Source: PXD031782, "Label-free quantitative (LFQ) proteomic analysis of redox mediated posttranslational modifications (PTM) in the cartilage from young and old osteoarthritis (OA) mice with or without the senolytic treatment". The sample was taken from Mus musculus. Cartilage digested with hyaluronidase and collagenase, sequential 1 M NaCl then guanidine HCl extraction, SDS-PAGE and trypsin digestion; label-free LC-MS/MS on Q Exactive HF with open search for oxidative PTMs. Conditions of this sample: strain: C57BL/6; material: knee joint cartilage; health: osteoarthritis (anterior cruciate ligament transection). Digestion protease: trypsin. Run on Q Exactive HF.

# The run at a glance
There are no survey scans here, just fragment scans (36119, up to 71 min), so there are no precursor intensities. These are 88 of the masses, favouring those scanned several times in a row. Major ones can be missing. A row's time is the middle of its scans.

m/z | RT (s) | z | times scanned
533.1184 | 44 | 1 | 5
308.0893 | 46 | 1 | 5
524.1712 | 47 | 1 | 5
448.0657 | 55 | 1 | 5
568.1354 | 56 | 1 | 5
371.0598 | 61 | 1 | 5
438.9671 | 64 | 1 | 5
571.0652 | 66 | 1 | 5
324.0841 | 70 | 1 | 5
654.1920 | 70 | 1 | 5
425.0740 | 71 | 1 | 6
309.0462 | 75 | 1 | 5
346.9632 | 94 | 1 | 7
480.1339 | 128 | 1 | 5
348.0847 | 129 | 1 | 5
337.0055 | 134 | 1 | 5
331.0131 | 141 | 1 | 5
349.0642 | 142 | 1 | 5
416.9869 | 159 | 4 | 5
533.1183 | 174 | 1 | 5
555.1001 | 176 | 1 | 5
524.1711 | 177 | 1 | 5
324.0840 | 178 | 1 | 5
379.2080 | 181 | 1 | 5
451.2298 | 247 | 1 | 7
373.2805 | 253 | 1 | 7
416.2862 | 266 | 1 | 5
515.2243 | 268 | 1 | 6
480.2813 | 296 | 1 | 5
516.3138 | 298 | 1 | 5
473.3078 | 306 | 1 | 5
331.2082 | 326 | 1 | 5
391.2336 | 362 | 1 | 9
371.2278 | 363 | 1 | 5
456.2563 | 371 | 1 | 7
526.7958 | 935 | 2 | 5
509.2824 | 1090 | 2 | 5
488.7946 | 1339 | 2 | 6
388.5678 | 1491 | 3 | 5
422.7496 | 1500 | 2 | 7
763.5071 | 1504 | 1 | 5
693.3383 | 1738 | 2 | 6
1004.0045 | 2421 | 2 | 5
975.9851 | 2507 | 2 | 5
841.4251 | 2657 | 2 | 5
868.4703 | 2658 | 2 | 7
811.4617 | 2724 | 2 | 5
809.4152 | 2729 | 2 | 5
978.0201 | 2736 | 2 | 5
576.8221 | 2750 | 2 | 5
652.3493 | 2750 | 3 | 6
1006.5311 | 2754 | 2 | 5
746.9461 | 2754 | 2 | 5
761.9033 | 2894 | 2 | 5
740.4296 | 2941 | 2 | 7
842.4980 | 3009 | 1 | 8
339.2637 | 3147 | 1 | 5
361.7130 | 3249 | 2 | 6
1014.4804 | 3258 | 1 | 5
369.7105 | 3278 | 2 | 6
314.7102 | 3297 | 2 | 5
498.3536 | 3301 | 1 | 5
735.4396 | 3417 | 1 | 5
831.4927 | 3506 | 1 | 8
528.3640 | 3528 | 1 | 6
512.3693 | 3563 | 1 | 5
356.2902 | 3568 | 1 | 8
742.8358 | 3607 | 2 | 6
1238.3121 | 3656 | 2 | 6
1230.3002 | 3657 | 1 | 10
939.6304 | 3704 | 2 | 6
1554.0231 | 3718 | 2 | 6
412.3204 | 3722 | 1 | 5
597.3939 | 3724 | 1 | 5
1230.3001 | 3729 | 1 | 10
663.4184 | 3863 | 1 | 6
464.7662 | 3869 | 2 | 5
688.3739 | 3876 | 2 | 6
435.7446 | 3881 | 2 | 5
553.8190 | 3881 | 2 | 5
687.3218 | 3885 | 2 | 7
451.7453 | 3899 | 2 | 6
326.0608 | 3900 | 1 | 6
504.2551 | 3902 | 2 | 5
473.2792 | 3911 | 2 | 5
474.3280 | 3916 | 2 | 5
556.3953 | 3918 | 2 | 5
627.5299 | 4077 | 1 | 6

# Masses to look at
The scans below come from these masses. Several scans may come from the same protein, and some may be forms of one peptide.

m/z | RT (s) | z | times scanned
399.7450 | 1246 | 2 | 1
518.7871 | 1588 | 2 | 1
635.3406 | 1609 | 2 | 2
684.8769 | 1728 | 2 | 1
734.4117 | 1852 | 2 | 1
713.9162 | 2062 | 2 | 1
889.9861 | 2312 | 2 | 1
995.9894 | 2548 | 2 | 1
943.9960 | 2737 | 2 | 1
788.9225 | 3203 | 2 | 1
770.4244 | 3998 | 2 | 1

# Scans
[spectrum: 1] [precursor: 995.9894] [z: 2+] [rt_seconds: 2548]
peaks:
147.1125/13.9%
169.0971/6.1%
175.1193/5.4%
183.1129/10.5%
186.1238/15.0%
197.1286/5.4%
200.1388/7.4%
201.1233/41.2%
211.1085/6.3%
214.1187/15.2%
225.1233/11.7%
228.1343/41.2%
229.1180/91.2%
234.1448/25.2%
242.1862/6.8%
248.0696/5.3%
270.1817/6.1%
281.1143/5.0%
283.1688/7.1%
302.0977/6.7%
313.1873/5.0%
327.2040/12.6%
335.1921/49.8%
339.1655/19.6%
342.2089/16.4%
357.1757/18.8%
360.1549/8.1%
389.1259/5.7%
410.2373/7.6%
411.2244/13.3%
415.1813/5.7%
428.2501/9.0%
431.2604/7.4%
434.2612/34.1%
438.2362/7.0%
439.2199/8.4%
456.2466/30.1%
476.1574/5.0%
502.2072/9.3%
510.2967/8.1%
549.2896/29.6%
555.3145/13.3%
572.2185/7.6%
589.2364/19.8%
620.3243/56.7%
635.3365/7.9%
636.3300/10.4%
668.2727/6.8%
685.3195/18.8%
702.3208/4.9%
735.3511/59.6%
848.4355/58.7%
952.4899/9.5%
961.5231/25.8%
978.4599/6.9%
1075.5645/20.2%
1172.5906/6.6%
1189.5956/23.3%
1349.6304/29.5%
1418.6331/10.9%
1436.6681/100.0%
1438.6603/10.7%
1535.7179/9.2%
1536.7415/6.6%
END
Sequence: VELNVSC[+57.0215]NNLLDADVTSK
Chance of being right: 99%
Source protein: Copine-3 (Cpne3, Q8BT60)
Peak identities: 147.1125 -> y1, 186.1238 -> int NV-CO, 200.1388 -> int LN-CO, 201.1233 -> a2, 211.1085 -> b2-H2O, 214.1187 -> int NV, 228.1343 -> int LN, 229.1180 -> b2, 234.1448 -> y2, 248.0696 -> int SC[+57.0215], 302.0977 -> int DAD, 327.2040 -> int LNV, 335.1921 -> y3, 339.1655 -> int ELN-H2O, 357.1757 -> int ELN, 389.1259 -> int C[+57.0215]NN, 415.1813 -> int LDAD, 428.2501 -> a4, 434.2612 -> y4, 438.2362 -> b4-H2O, 439.2199 -> b4-NH3, 456.2466 -> b4, 476.1574 -> int SC[+57.0215]NN, 502.2072 -> int C[+57.0215]NNL, 549.2896 -> y5, 555.3145 -> b5, 620.3243 -> y6, 735.3511 -> y7, 848.4355 -> y8, 961.5231 -> y9, 1075.5645 -> y10, 1172.5906 -> y11-NH3, 1189.5956 -> y11, 1349.6304 -> y12, 1436.6681 -> y13

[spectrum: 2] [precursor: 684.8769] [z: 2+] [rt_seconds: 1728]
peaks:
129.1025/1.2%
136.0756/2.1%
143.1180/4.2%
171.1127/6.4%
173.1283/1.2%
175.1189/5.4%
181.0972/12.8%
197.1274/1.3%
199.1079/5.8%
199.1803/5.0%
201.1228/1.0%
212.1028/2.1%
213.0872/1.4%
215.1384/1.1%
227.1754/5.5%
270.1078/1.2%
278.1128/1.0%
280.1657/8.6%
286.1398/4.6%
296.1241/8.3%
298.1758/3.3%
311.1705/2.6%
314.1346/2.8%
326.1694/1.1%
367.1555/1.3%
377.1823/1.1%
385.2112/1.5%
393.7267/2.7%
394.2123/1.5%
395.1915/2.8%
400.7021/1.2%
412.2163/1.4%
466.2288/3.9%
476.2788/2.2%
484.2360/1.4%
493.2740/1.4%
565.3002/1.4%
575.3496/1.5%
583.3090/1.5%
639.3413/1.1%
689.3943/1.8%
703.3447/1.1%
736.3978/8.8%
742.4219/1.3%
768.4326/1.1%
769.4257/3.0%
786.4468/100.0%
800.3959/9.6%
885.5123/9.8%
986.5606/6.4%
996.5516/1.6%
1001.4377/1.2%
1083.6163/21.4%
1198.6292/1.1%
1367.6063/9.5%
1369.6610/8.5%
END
Sequence: VADPTVPNVTVTR
Chance of being right: 99%
Source protein: Rho GDP-dissociation inhibitor 2 (Arhgdib, Q61599)
Peak identities: 143.1180 -> a2, 171.1127 -> b2, 173.1283 -> int TV-CO, 175.1189 -> y1, 181.0972 -> int PT-H2O, 197.1274 -> int VP, 199.1079 -> int PT, 201.1228 -> int TV, 212.1028 -> int PN, 213.0872 -> int DP, 280.1657 -> int PTV-H2O, 286.1398 -> b3, 296.1241 -> int DPT-H2O, 298.1758 -> int PTV, 311.1705 -> int VPN, 314.1346 -> int DPT, 385.2112 -> y7-NH3²⁺, 393.7267 -> y7²⁺, 412.2163 -> int TVPN, 466.2288 -> b5-H2O, 476.2788 -> y4, 484.2360 -> b5, 565.3002 -> b6-H2O, 575.3496 -> y5, 583.3090 -> b6, 689.3943 -> y6, 768.4326 -> y7-H2O, 769.4257 -> y7-NH3, 786.4468 -> y7, 885.5123 -> y8, 986.5606 -> y9, 1083.6163 -> y10

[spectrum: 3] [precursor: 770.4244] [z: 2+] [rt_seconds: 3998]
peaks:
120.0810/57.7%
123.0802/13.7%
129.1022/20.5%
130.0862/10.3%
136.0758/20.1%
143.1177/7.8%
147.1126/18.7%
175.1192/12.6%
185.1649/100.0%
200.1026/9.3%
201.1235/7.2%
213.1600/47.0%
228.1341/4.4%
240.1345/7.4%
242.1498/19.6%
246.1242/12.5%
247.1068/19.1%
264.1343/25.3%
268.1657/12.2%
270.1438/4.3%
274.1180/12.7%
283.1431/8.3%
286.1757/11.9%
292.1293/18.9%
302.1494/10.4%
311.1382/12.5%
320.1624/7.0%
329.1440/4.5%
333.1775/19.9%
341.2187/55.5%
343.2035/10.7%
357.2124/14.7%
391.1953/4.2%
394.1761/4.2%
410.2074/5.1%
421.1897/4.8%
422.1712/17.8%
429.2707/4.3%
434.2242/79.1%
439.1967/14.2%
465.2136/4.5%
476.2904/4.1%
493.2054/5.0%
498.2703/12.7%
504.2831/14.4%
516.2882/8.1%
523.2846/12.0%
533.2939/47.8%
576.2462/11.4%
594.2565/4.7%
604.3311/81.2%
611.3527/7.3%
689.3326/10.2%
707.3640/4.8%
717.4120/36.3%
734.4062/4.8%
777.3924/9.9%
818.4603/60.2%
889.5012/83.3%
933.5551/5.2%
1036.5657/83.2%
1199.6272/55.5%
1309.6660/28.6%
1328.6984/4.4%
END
Sequence: VIQYFATIAVTGEK
Chance of being right: 99%
Source protein: Myosin-1 (Myh1, Q5SX40)
Peak identities: 120.0810 -> imm(F), 129.1022 -> y1-H2O, 130.0862 -> y1-NH3, 136.0758 -> imm(Y), 147.1126 -> y1, 185.1649 -> a2, 201.1235 -> int VT, 213.1600 -> b2, 242.1498 -> int IQ, 264.1343 -> int QY-CO, 268.1657 -> int ATI-H2O, 283.1431 -> int YF-CO, 286.1757 -> int ATI, 292.1293 -> int QY, 302.1494 -> int FAT-H2O, 311.1382 -> int YF, 320.1624 -> int FAT, 333.1775 -> y3, 341.2187 -> b3, 357.2124 -> int ATIA, 434.2242 -> y4, 439.1967 -> int QYF, 476.2904 -> a4, 504.2831 -> b4, 533.2939 -> y5, 604.3311 -> y6, 717.4120 -> y7, 818.4603 -> y8, 889.5012 -> y9, 1036.5657 -> y10, 1199.6272 -> y11, 1309.6660 -> y12-H2O

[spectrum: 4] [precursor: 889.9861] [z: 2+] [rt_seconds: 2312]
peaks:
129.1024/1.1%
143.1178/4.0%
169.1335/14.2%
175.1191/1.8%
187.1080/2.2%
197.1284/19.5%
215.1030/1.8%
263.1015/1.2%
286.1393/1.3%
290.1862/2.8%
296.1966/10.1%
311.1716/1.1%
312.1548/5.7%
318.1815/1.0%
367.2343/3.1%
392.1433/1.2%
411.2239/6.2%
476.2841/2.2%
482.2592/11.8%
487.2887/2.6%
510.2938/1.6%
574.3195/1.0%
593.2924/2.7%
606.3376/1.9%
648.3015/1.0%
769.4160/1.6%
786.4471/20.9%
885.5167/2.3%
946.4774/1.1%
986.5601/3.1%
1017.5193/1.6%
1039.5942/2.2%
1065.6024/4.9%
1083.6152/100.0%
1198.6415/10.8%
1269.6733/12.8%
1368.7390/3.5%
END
Relative to scan 2, this peptide measures about 410.22 Da heavier. The peaks in common include scan 2's y1, y4, y7, y8, y9 and y10.
Sequence: DVPVVADPTVPNVTVTR
Chance of being right: 99%
Source protein: Rho GDP-dissociation inhibitor 2 (Arhgdib, Q61599)
Peak identities: 169.1335 -> int VP-CO, 175.1191 -> y1, 187.1080 -> a2, 197.1284 -> int VP, 215.1030 -> b2, 286.1393 -> int VAD, 296.1966 -> int VPV, 311.1716 -> int VPN, 312.1548 -> b3, 367.2343 -> int PVVA, 411.2239 -> b4, 476.2841 -> y4, 482.2592 -> int PVVAD, 510.2938 -> b5, 769.4160 -> y7-NH3, 786.4471 -> y7, 885.5167 -> y8, 986.5601 -> y9, 1065.6024 -> y10-H2O, 1083.6152 -> y10, 1198.6415 -> y11, 1269.6733 -> y12, 1368.7390 -> y13

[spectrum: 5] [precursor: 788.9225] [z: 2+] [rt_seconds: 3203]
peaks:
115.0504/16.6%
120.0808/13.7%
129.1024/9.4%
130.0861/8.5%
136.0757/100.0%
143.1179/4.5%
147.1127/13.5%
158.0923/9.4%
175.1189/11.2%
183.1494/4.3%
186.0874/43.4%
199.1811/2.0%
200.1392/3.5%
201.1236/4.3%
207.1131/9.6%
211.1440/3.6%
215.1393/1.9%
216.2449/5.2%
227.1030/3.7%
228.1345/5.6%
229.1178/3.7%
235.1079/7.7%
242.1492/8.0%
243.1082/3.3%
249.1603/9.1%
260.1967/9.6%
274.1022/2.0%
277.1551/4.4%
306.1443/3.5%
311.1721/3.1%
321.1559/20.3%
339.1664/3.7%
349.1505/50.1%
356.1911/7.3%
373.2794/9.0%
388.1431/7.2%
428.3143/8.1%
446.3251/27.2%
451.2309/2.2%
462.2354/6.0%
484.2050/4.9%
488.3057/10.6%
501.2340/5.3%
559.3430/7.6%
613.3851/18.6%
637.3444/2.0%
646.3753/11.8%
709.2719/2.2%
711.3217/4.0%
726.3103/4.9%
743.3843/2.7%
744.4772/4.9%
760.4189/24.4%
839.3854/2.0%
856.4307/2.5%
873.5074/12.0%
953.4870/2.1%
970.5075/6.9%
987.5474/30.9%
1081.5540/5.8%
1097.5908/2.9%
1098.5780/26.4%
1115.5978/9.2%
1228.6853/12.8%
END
Sequence: [+43.0058]-AAYLQNLNSADLLK
Chance of being right: 90%
Source protein: Myosin-1 (Myh1, Q5SX40)
Peak identities: 115.0504 -> b1, 129.1024 -> y1-H2O, 130.0861 -> y1-NH3, 136.0757 -> imm(Y), 147.1127 -> y1, 158.0923 -> a2, 186.0874 -> b2, 200.1392 -> int NL-CO, 201.1236 -> int DL-CO, 207.1131 -> int AY-CO, 228.1345 -> int NL, 229.1178 -> int DL, 235.1079 -> int AY, 242.1492 -> int LQ, 243.1082 -> int QN, 249.1603 -> int YL-CO, 260.1967 -> y2, 274.1022 -> int SAD, 277.1551 -> int YL, 321.1559 -> a3, 349.1505 -> b3, 356.1911 -> int LQN, 373.2794 -> y3, 388.1431 -> int NSAD, 462.2354 -> b4, 488.3057 -> y4, 559.3430 -> y5, 646.3753 -> y6, 743.3843 -> y7-NH3, 760.4189 -> y7, 873.5074 -> y8, 970.5075 -> y9-NH3, 987.5474 -> y9, 1097.5908 -> y10-H2O, 1098.5780 -> y10-NH3, 1115.5978 -> y10, 1228.6853 -> y11

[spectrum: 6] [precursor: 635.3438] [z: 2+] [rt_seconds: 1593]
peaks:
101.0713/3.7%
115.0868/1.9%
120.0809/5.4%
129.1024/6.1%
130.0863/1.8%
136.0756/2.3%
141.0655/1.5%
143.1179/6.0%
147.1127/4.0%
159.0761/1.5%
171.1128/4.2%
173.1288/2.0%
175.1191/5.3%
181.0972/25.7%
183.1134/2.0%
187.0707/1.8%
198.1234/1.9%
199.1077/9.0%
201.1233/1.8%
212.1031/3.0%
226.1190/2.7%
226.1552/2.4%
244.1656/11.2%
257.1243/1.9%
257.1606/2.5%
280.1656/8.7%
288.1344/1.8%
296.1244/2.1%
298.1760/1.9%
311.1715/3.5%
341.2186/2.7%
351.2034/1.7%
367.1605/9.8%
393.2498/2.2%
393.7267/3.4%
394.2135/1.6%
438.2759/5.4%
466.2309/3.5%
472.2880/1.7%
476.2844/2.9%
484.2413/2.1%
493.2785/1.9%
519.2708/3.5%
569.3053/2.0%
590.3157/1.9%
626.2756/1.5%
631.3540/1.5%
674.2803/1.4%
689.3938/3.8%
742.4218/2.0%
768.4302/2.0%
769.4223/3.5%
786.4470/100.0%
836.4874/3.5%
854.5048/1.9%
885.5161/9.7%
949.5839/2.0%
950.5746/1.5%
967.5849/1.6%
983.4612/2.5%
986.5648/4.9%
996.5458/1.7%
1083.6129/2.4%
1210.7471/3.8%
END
Compared with scan 2, the neutral mass is about 99.07 Da lighter. Recurring here: that scan's y1, y4, y6, y7, y7²⁺, y8, y9 and y10. Shifted by that mass: that scan's b3 to 187.0707 (b2 here), b6 to 484.2413 (b5 here).
Sequence: ADPTVPNVTVTR
Chance of being right: 99%
Source protein: Rho GDP-dissociation inhibitor 2 (Arhgdib, Q61599)
Peak identities: 159.0761 -> a2, 171.1128 -> int PT-CO, 173.1288 -> int TV-CO, 175.1191 -> y1, 181.0972 -> int PT-H2O, 183.1134 -> int TV-H2O, 187.0707 -> b2, 199.1077 -> int PT, 201.1233 -> int TV, 212.1031 -> int PN, 280.1656 -> int PTV-H2O, 298.1760 -> int PTV, 311.1715 -> int VPN, 367.1605 -> b4-H2O, 393.7267 -> y7²⁺, 466.2309 -> b5-H2O, 476.2844 -> y4, 484.2413 -> b5, 689.3938 -> y6, 768.4302 -> y7-H2O, 769.4223 -> y7-NH3, 786.4470 -> y7, 885.5161 -> y8, 986.5648 -> y9, 1083.6129 -> y10

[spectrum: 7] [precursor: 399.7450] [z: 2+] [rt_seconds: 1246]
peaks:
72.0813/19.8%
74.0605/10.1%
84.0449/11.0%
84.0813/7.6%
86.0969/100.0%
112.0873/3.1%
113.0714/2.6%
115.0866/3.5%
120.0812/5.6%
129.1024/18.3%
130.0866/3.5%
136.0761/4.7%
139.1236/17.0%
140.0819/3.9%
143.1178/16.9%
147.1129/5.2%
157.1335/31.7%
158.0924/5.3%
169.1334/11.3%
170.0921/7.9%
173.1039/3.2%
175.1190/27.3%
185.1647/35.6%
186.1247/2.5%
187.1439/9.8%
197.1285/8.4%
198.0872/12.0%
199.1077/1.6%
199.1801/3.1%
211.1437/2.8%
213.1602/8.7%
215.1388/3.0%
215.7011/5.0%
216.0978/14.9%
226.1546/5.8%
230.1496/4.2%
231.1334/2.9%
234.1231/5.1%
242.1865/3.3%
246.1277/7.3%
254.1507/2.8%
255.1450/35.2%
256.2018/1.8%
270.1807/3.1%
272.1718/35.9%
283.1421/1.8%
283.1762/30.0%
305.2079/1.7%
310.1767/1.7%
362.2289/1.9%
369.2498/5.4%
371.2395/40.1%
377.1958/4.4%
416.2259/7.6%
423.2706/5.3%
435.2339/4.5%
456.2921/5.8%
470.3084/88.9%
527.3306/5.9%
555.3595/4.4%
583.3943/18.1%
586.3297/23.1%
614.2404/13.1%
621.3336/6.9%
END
Sequence: GGTLVVPR
Chance of being right: 95%
Source protein: C-type lectin domain family 3 member A (Clec3a, Q9EPW4)
Peak identities: 72.0813 -> imm(V), 74.0605 -> imm(T), 86.0969 -> imm(L/I), 112.0873 -> imm(R-NH3), 158.0924 -> y1-NH3, 169.1334 -> int VP-CO, 175.1190 -> y1, 185.1647 -> int LV-CO, 187.1439 -> int TL-CO, 197.1285 -> int VP, 198.0872 -> b3-H2O, 213.1602 -> int LV, 215.1388 -> int TL, 216.0978 -> b3, 255.1450 -> y2-NH3, 272.1718 -> y2, 362.2289 -> y7-H2O²⁺, 371.2395 -> y3, 470.3084 -> y4, 583.3943 -> y5

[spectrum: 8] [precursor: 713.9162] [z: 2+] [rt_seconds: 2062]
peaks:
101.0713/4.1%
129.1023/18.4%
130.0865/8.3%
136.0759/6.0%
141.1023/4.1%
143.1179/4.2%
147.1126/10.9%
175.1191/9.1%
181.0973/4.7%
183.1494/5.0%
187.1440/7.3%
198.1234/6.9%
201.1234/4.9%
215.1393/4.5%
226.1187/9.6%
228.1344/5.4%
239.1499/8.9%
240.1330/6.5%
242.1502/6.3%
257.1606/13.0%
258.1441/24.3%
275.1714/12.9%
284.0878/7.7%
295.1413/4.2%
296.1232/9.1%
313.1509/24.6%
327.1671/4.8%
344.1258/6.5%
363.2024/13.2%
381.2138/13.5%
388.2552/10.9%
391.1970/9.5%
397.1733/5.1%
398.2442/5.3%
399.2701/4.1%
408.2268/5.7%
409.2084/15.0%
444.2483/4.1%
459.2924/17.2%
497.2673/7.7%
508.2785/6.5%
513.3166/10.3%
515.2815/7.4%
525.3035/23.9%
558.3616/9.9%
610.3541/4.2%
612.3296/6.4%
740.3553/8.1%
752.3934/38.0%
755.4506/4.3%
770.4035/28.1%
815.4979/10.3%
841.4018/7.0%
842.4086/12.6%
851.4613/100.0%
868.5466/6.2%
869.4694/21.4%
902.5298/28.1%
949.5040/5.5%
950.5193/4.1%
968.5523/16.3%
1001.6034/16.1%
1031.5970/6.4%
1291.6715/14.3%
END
Sequence: [+43.0058]-IIAGDKEVVIAQK
Chance of being right: 85%
Source protein: Protein transport protein Sec31A (Sec31a, Q3UPL0)
Peak identities: 101.0713 -> imm(Q), 129.1023 -> a1, 130.0865 -> y1-NH3, 147.1126 -> y1, 242.1502 -> int IAG, 257.1606 -> y2-H2O, 258.1441 -> y2-NH3, 275.1714 -> y2, 398.2442 -> b4, 459.2924 -> y4, 558.3616 -> y5, 752.3934 -> b7-H2O, 770.4035 -> b7, 851.4613 -> b8-H2O, 869.4694 -> b8

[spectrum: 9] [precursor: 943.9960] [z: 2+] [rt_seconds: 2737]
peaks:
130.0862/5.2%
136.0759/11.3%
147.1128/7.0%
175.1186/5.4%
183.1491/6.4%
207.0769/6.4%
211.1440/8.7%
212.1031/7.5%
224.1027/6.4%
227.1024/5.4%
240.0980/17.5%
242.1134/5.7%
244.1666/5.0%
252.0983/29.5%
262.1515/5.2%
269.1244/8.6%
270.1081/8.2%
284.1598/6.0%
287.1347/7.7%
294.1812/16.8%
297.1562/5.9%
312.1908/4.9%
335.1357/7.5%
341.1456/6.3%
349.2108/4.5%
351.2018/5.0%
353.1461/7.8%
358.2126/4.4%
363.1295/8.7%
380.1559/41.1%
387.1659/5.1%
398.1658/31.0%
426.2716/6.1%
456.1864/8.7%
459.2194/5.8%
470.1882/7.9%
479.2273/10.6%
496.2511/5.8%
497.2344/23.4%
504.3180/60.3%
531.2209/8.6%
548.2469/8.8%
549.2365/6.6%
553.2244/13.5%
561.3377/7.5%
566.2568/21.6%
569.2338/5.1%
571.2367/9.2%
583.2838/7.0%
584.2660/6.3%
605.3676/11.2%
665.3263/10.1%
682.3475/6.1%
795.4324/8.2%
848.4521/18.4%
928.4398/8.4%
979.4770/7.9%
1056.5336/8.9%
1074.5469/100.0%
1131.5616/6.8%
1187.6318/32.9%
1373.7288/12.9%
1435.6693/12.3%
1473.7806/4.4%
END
Sequence: [+57.0215]-QTQVSVLPEGGETPLFK
Chance of being right: 40%
Source protein: Gelsolin (Gsn, P13020), if the peptide is right
Peak identities: 130.0862 -> y1-NH3, 147.1128 -> y1, 183.1491 -> int LP-CO, 211.1440 -> int LP, 227.1024 -> int PE, 269.1244 -> b2-H2O, 270.1081 -> b2-NH3, 287.1347 -> b2, 294.1812 -> y2, 312.1908 -> int TPL, 341.1456 -> int PEGG, 358.2126 -> int PLF, 398.1658 -> b3-NH3, 470.1882 -> int PEGGE, 496.2511 -> b4-H2O, 497.2344 -> b4-NH3, 504.3180 -> y4, 571.2367 -> int PEGGET, 583.2838 -> b5-H2O, 584.2660 -> b5-NH3, 605.3676 -> y5, 682.3475 -> b6-H2O, 795.4324 -> b7-H2O, 848.4521 -> y8, 1056.5336 -> y10-H2O, 1074.5469 -> y10, 1187.6318 -> y11, 1373.7288 -> y13

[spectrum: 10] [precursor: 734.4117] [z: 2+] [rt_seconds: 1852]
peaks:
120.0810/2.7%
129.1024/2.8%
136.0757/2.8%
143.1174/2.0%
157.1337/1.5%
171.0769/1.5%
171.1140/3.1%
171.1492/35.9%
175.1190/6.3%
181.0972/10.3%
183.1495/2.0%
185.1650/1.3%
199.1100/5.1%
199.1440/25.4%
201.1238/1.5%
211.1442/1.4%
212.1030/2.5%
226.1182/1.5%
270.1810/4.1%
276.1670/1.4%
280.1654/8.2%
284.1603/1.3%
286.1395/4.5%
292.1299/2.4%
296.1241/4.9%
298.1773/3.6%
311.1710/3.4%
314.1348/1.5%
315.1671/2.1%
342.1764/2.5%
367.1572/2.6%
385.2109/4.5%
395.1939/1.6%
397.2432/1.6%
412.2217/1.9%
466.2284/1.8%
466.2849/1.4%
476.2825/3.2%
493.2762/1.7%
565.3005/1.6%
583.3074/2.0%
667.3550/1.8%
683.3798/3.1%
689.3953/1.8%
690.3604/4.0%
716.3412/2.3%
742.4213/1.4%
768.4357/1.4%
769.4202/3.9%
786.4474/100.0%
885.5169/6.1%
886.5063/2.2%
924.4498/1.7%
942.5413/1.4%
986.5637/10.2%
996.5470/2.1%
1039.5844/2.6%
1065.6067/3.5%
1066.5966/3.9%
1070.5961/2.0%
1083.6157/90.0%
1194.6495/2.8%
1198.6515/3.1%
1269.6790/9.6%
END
Compared with scan 2, the neutral mass is about 99.07 Da heavier. Shared peaks include scan 2's y1, y4, y6, y7, y8, y9 and y10. Moved by the same mass: scan 2's b2 to 270.1810 (b3 here), b3 to 385.2109 (b4 here), b5 to 583.3074 (b6 here).
Sequence: VVADPTVPNVTVTR
Chance of being right: 99%
Source protein: Rho GDP-dissociation inhibitor 2 (Arhgdib, Q61599)
Peak identities: 143.1174 -> int VA-CO, 171.1140 -> int VA, 171.1492 -> a2, 175.1190 -> y1, 181.0972 -> int PT-H2O, 199.1100 -> int PT, 199.1440 -> b2, 201.1238 -> int TV, 212.1030 -> int PN, 270.1810 -> b3, 276.1670 -> y2, 280.1654 -> int PTV-H2O, 286.1395 -> int VAD, 296.1241 -> int DPT-H2O, 298.1773 -> int PTV, 311.1710 -> int VPN, 314.1348 -> int DPT, 315.1671 -> int NVT, 385.2109 -> b4, 412.2217 -> int TVPN, 476.2825 -> y4, 565.3005 -> b6-H2O, 583.3074 -> b6, 689.3953 -> y6, 768.4357 -> y7-H2O, 769.4202 -> y7-NH3, 786.4474 -> y7, 885.5169 -> y8, 986.5637 -> y9, 1065.6067 -> y10-H2O, 1066.5966 -> y10-NH3, 1083.6157 -> y10, 1198.6515 -> y11, 1269.6790 -> y12

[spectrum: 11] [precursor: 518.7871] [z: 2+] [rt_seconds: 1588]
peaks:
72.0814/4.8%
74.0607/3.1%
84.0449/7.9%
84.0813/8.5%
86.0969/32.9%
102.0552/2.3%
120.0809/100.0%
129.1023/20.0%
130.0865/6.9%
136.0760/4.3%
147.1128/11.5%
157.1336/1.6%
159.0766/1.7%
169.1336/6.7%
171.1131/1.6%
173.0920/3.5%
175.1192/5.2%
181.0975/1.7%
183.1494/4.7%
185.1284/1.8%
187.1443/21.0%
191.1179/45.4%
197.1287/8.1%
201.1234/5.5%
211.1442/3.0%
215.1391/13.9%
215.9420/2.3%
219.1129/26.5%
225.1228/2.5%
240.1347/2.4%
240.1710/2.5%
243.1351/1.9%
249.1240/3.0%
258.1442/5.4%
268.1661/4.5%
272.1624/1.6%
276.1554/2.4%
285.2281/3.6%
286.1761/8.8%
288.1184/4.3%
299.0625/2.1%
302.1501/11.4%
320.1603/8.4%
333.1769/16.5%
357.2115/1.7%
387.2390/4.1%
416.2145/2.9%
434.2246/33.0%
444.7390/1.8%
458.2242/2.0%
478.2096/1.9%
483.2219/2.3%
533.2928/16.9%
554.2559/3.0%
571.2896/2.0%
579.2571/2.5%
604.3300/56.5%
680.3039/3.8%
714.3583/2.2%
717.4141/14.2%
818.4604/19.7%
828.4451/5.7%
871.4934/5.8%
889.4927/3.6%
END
Compared with scan 3, the neutral mass is about 503.27 Da lighter. Shared peaks include scan 3's y1, y3, y4, y5, y6, y7, y8 and y9.
Sequence: FATIAVTGEK
Chance of being right: 99%
Source protein: Myosin-1 (Myh1, Q5SX40)
Peak identities: 72.0814 -> imm(V), 74.0607 -> imm(T), 84.0449 -> imm(E-H2O), 84.0813 -> imm(K-NH3), 86.0969 -> imm(L/I), 102.0552 -> imm(E), 120.0809 -> imm(F), 129.1023 -> y1-H2O, 130.0865 -> y1-NH3, 147.1128 -> y1, 157.1336 -> int IA-CO, 159.0766 -> int TG, 171.1131 -> int AV, 173.0920 -> int AT, 185.1284 -> int IA, 187.1443 -> int TI-CO, 191.1179 -> a2, 197.1287 -> int TI-H2O, 201.1234 -> int VT, 215.1391 -> int TI, 219.1129 -> b2, 258.1442 -> y2-H2O, 268.1661 -> int ATI-H2O, 272.1624 -> int AVT, 276.1554 -> y2, 286.1761 -> int ATI, 288.1184 -> int TGE, 302.1501 -> b3-H2O, 320.1603 -> b3, 333.1769 -> y3, 357.2115 -> int ATIA, 416.2145 -> y4-H2O, 434.2246 -> y4, 533.2928 -> y5, 604.3300 -> y6, 717.4141 -> y7, 818.4604 -> y8, 871.4934 -> y9-H2O, 889.4927 -> y9

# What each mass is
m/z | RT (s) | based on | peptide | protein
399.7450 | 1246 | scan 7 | GGTLVVPR | Clec3a
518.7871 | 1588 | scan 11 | FATIAVTGEK | Myh1
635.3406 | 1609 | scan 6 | ADPTVPNVTVTR | Arhgdib
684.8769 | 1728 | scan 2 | VADPTVPNVTVTR | Arhgdib
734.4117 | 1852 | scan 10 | VVADPTVPNVTVTR | Arhgdib
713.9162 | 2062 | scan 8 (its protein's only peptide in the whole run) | [+43.0058]-IIAGDKEVVIAQK | Sec31a (rests on one peptide)
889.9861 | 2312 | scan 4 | DVPVVADPTVPNVTVTR | Arhgdib
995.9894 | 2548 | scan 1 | VELNVSC[+57.0215]NNLLDADVTSK | Cpne3
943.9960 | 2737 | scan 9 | [+57.0215]-QTQVSVLPEGGETPLFK (only a guess) | Gsn, if the peptide is right
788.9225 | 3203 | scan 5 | [+43.0058]-AAYLQNLNSADLLK | Myh1
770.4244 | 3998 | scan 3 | VIQYFATIAVTGEK | Myh1

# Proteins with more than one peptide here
- Scans 2, 4, 6 and 10: 4 peptides of Rho GDP-dissociation inhibitor 2 (Arhgdib, Q61599). These scans cover residues 54-70 of its 200 residues.
- Scans 3, 5 and 11: 3 peptides of Myosin-1 (Myh1, Q5SX40). These scans cover residues 192-205 and 387-400 of its 1942 residues.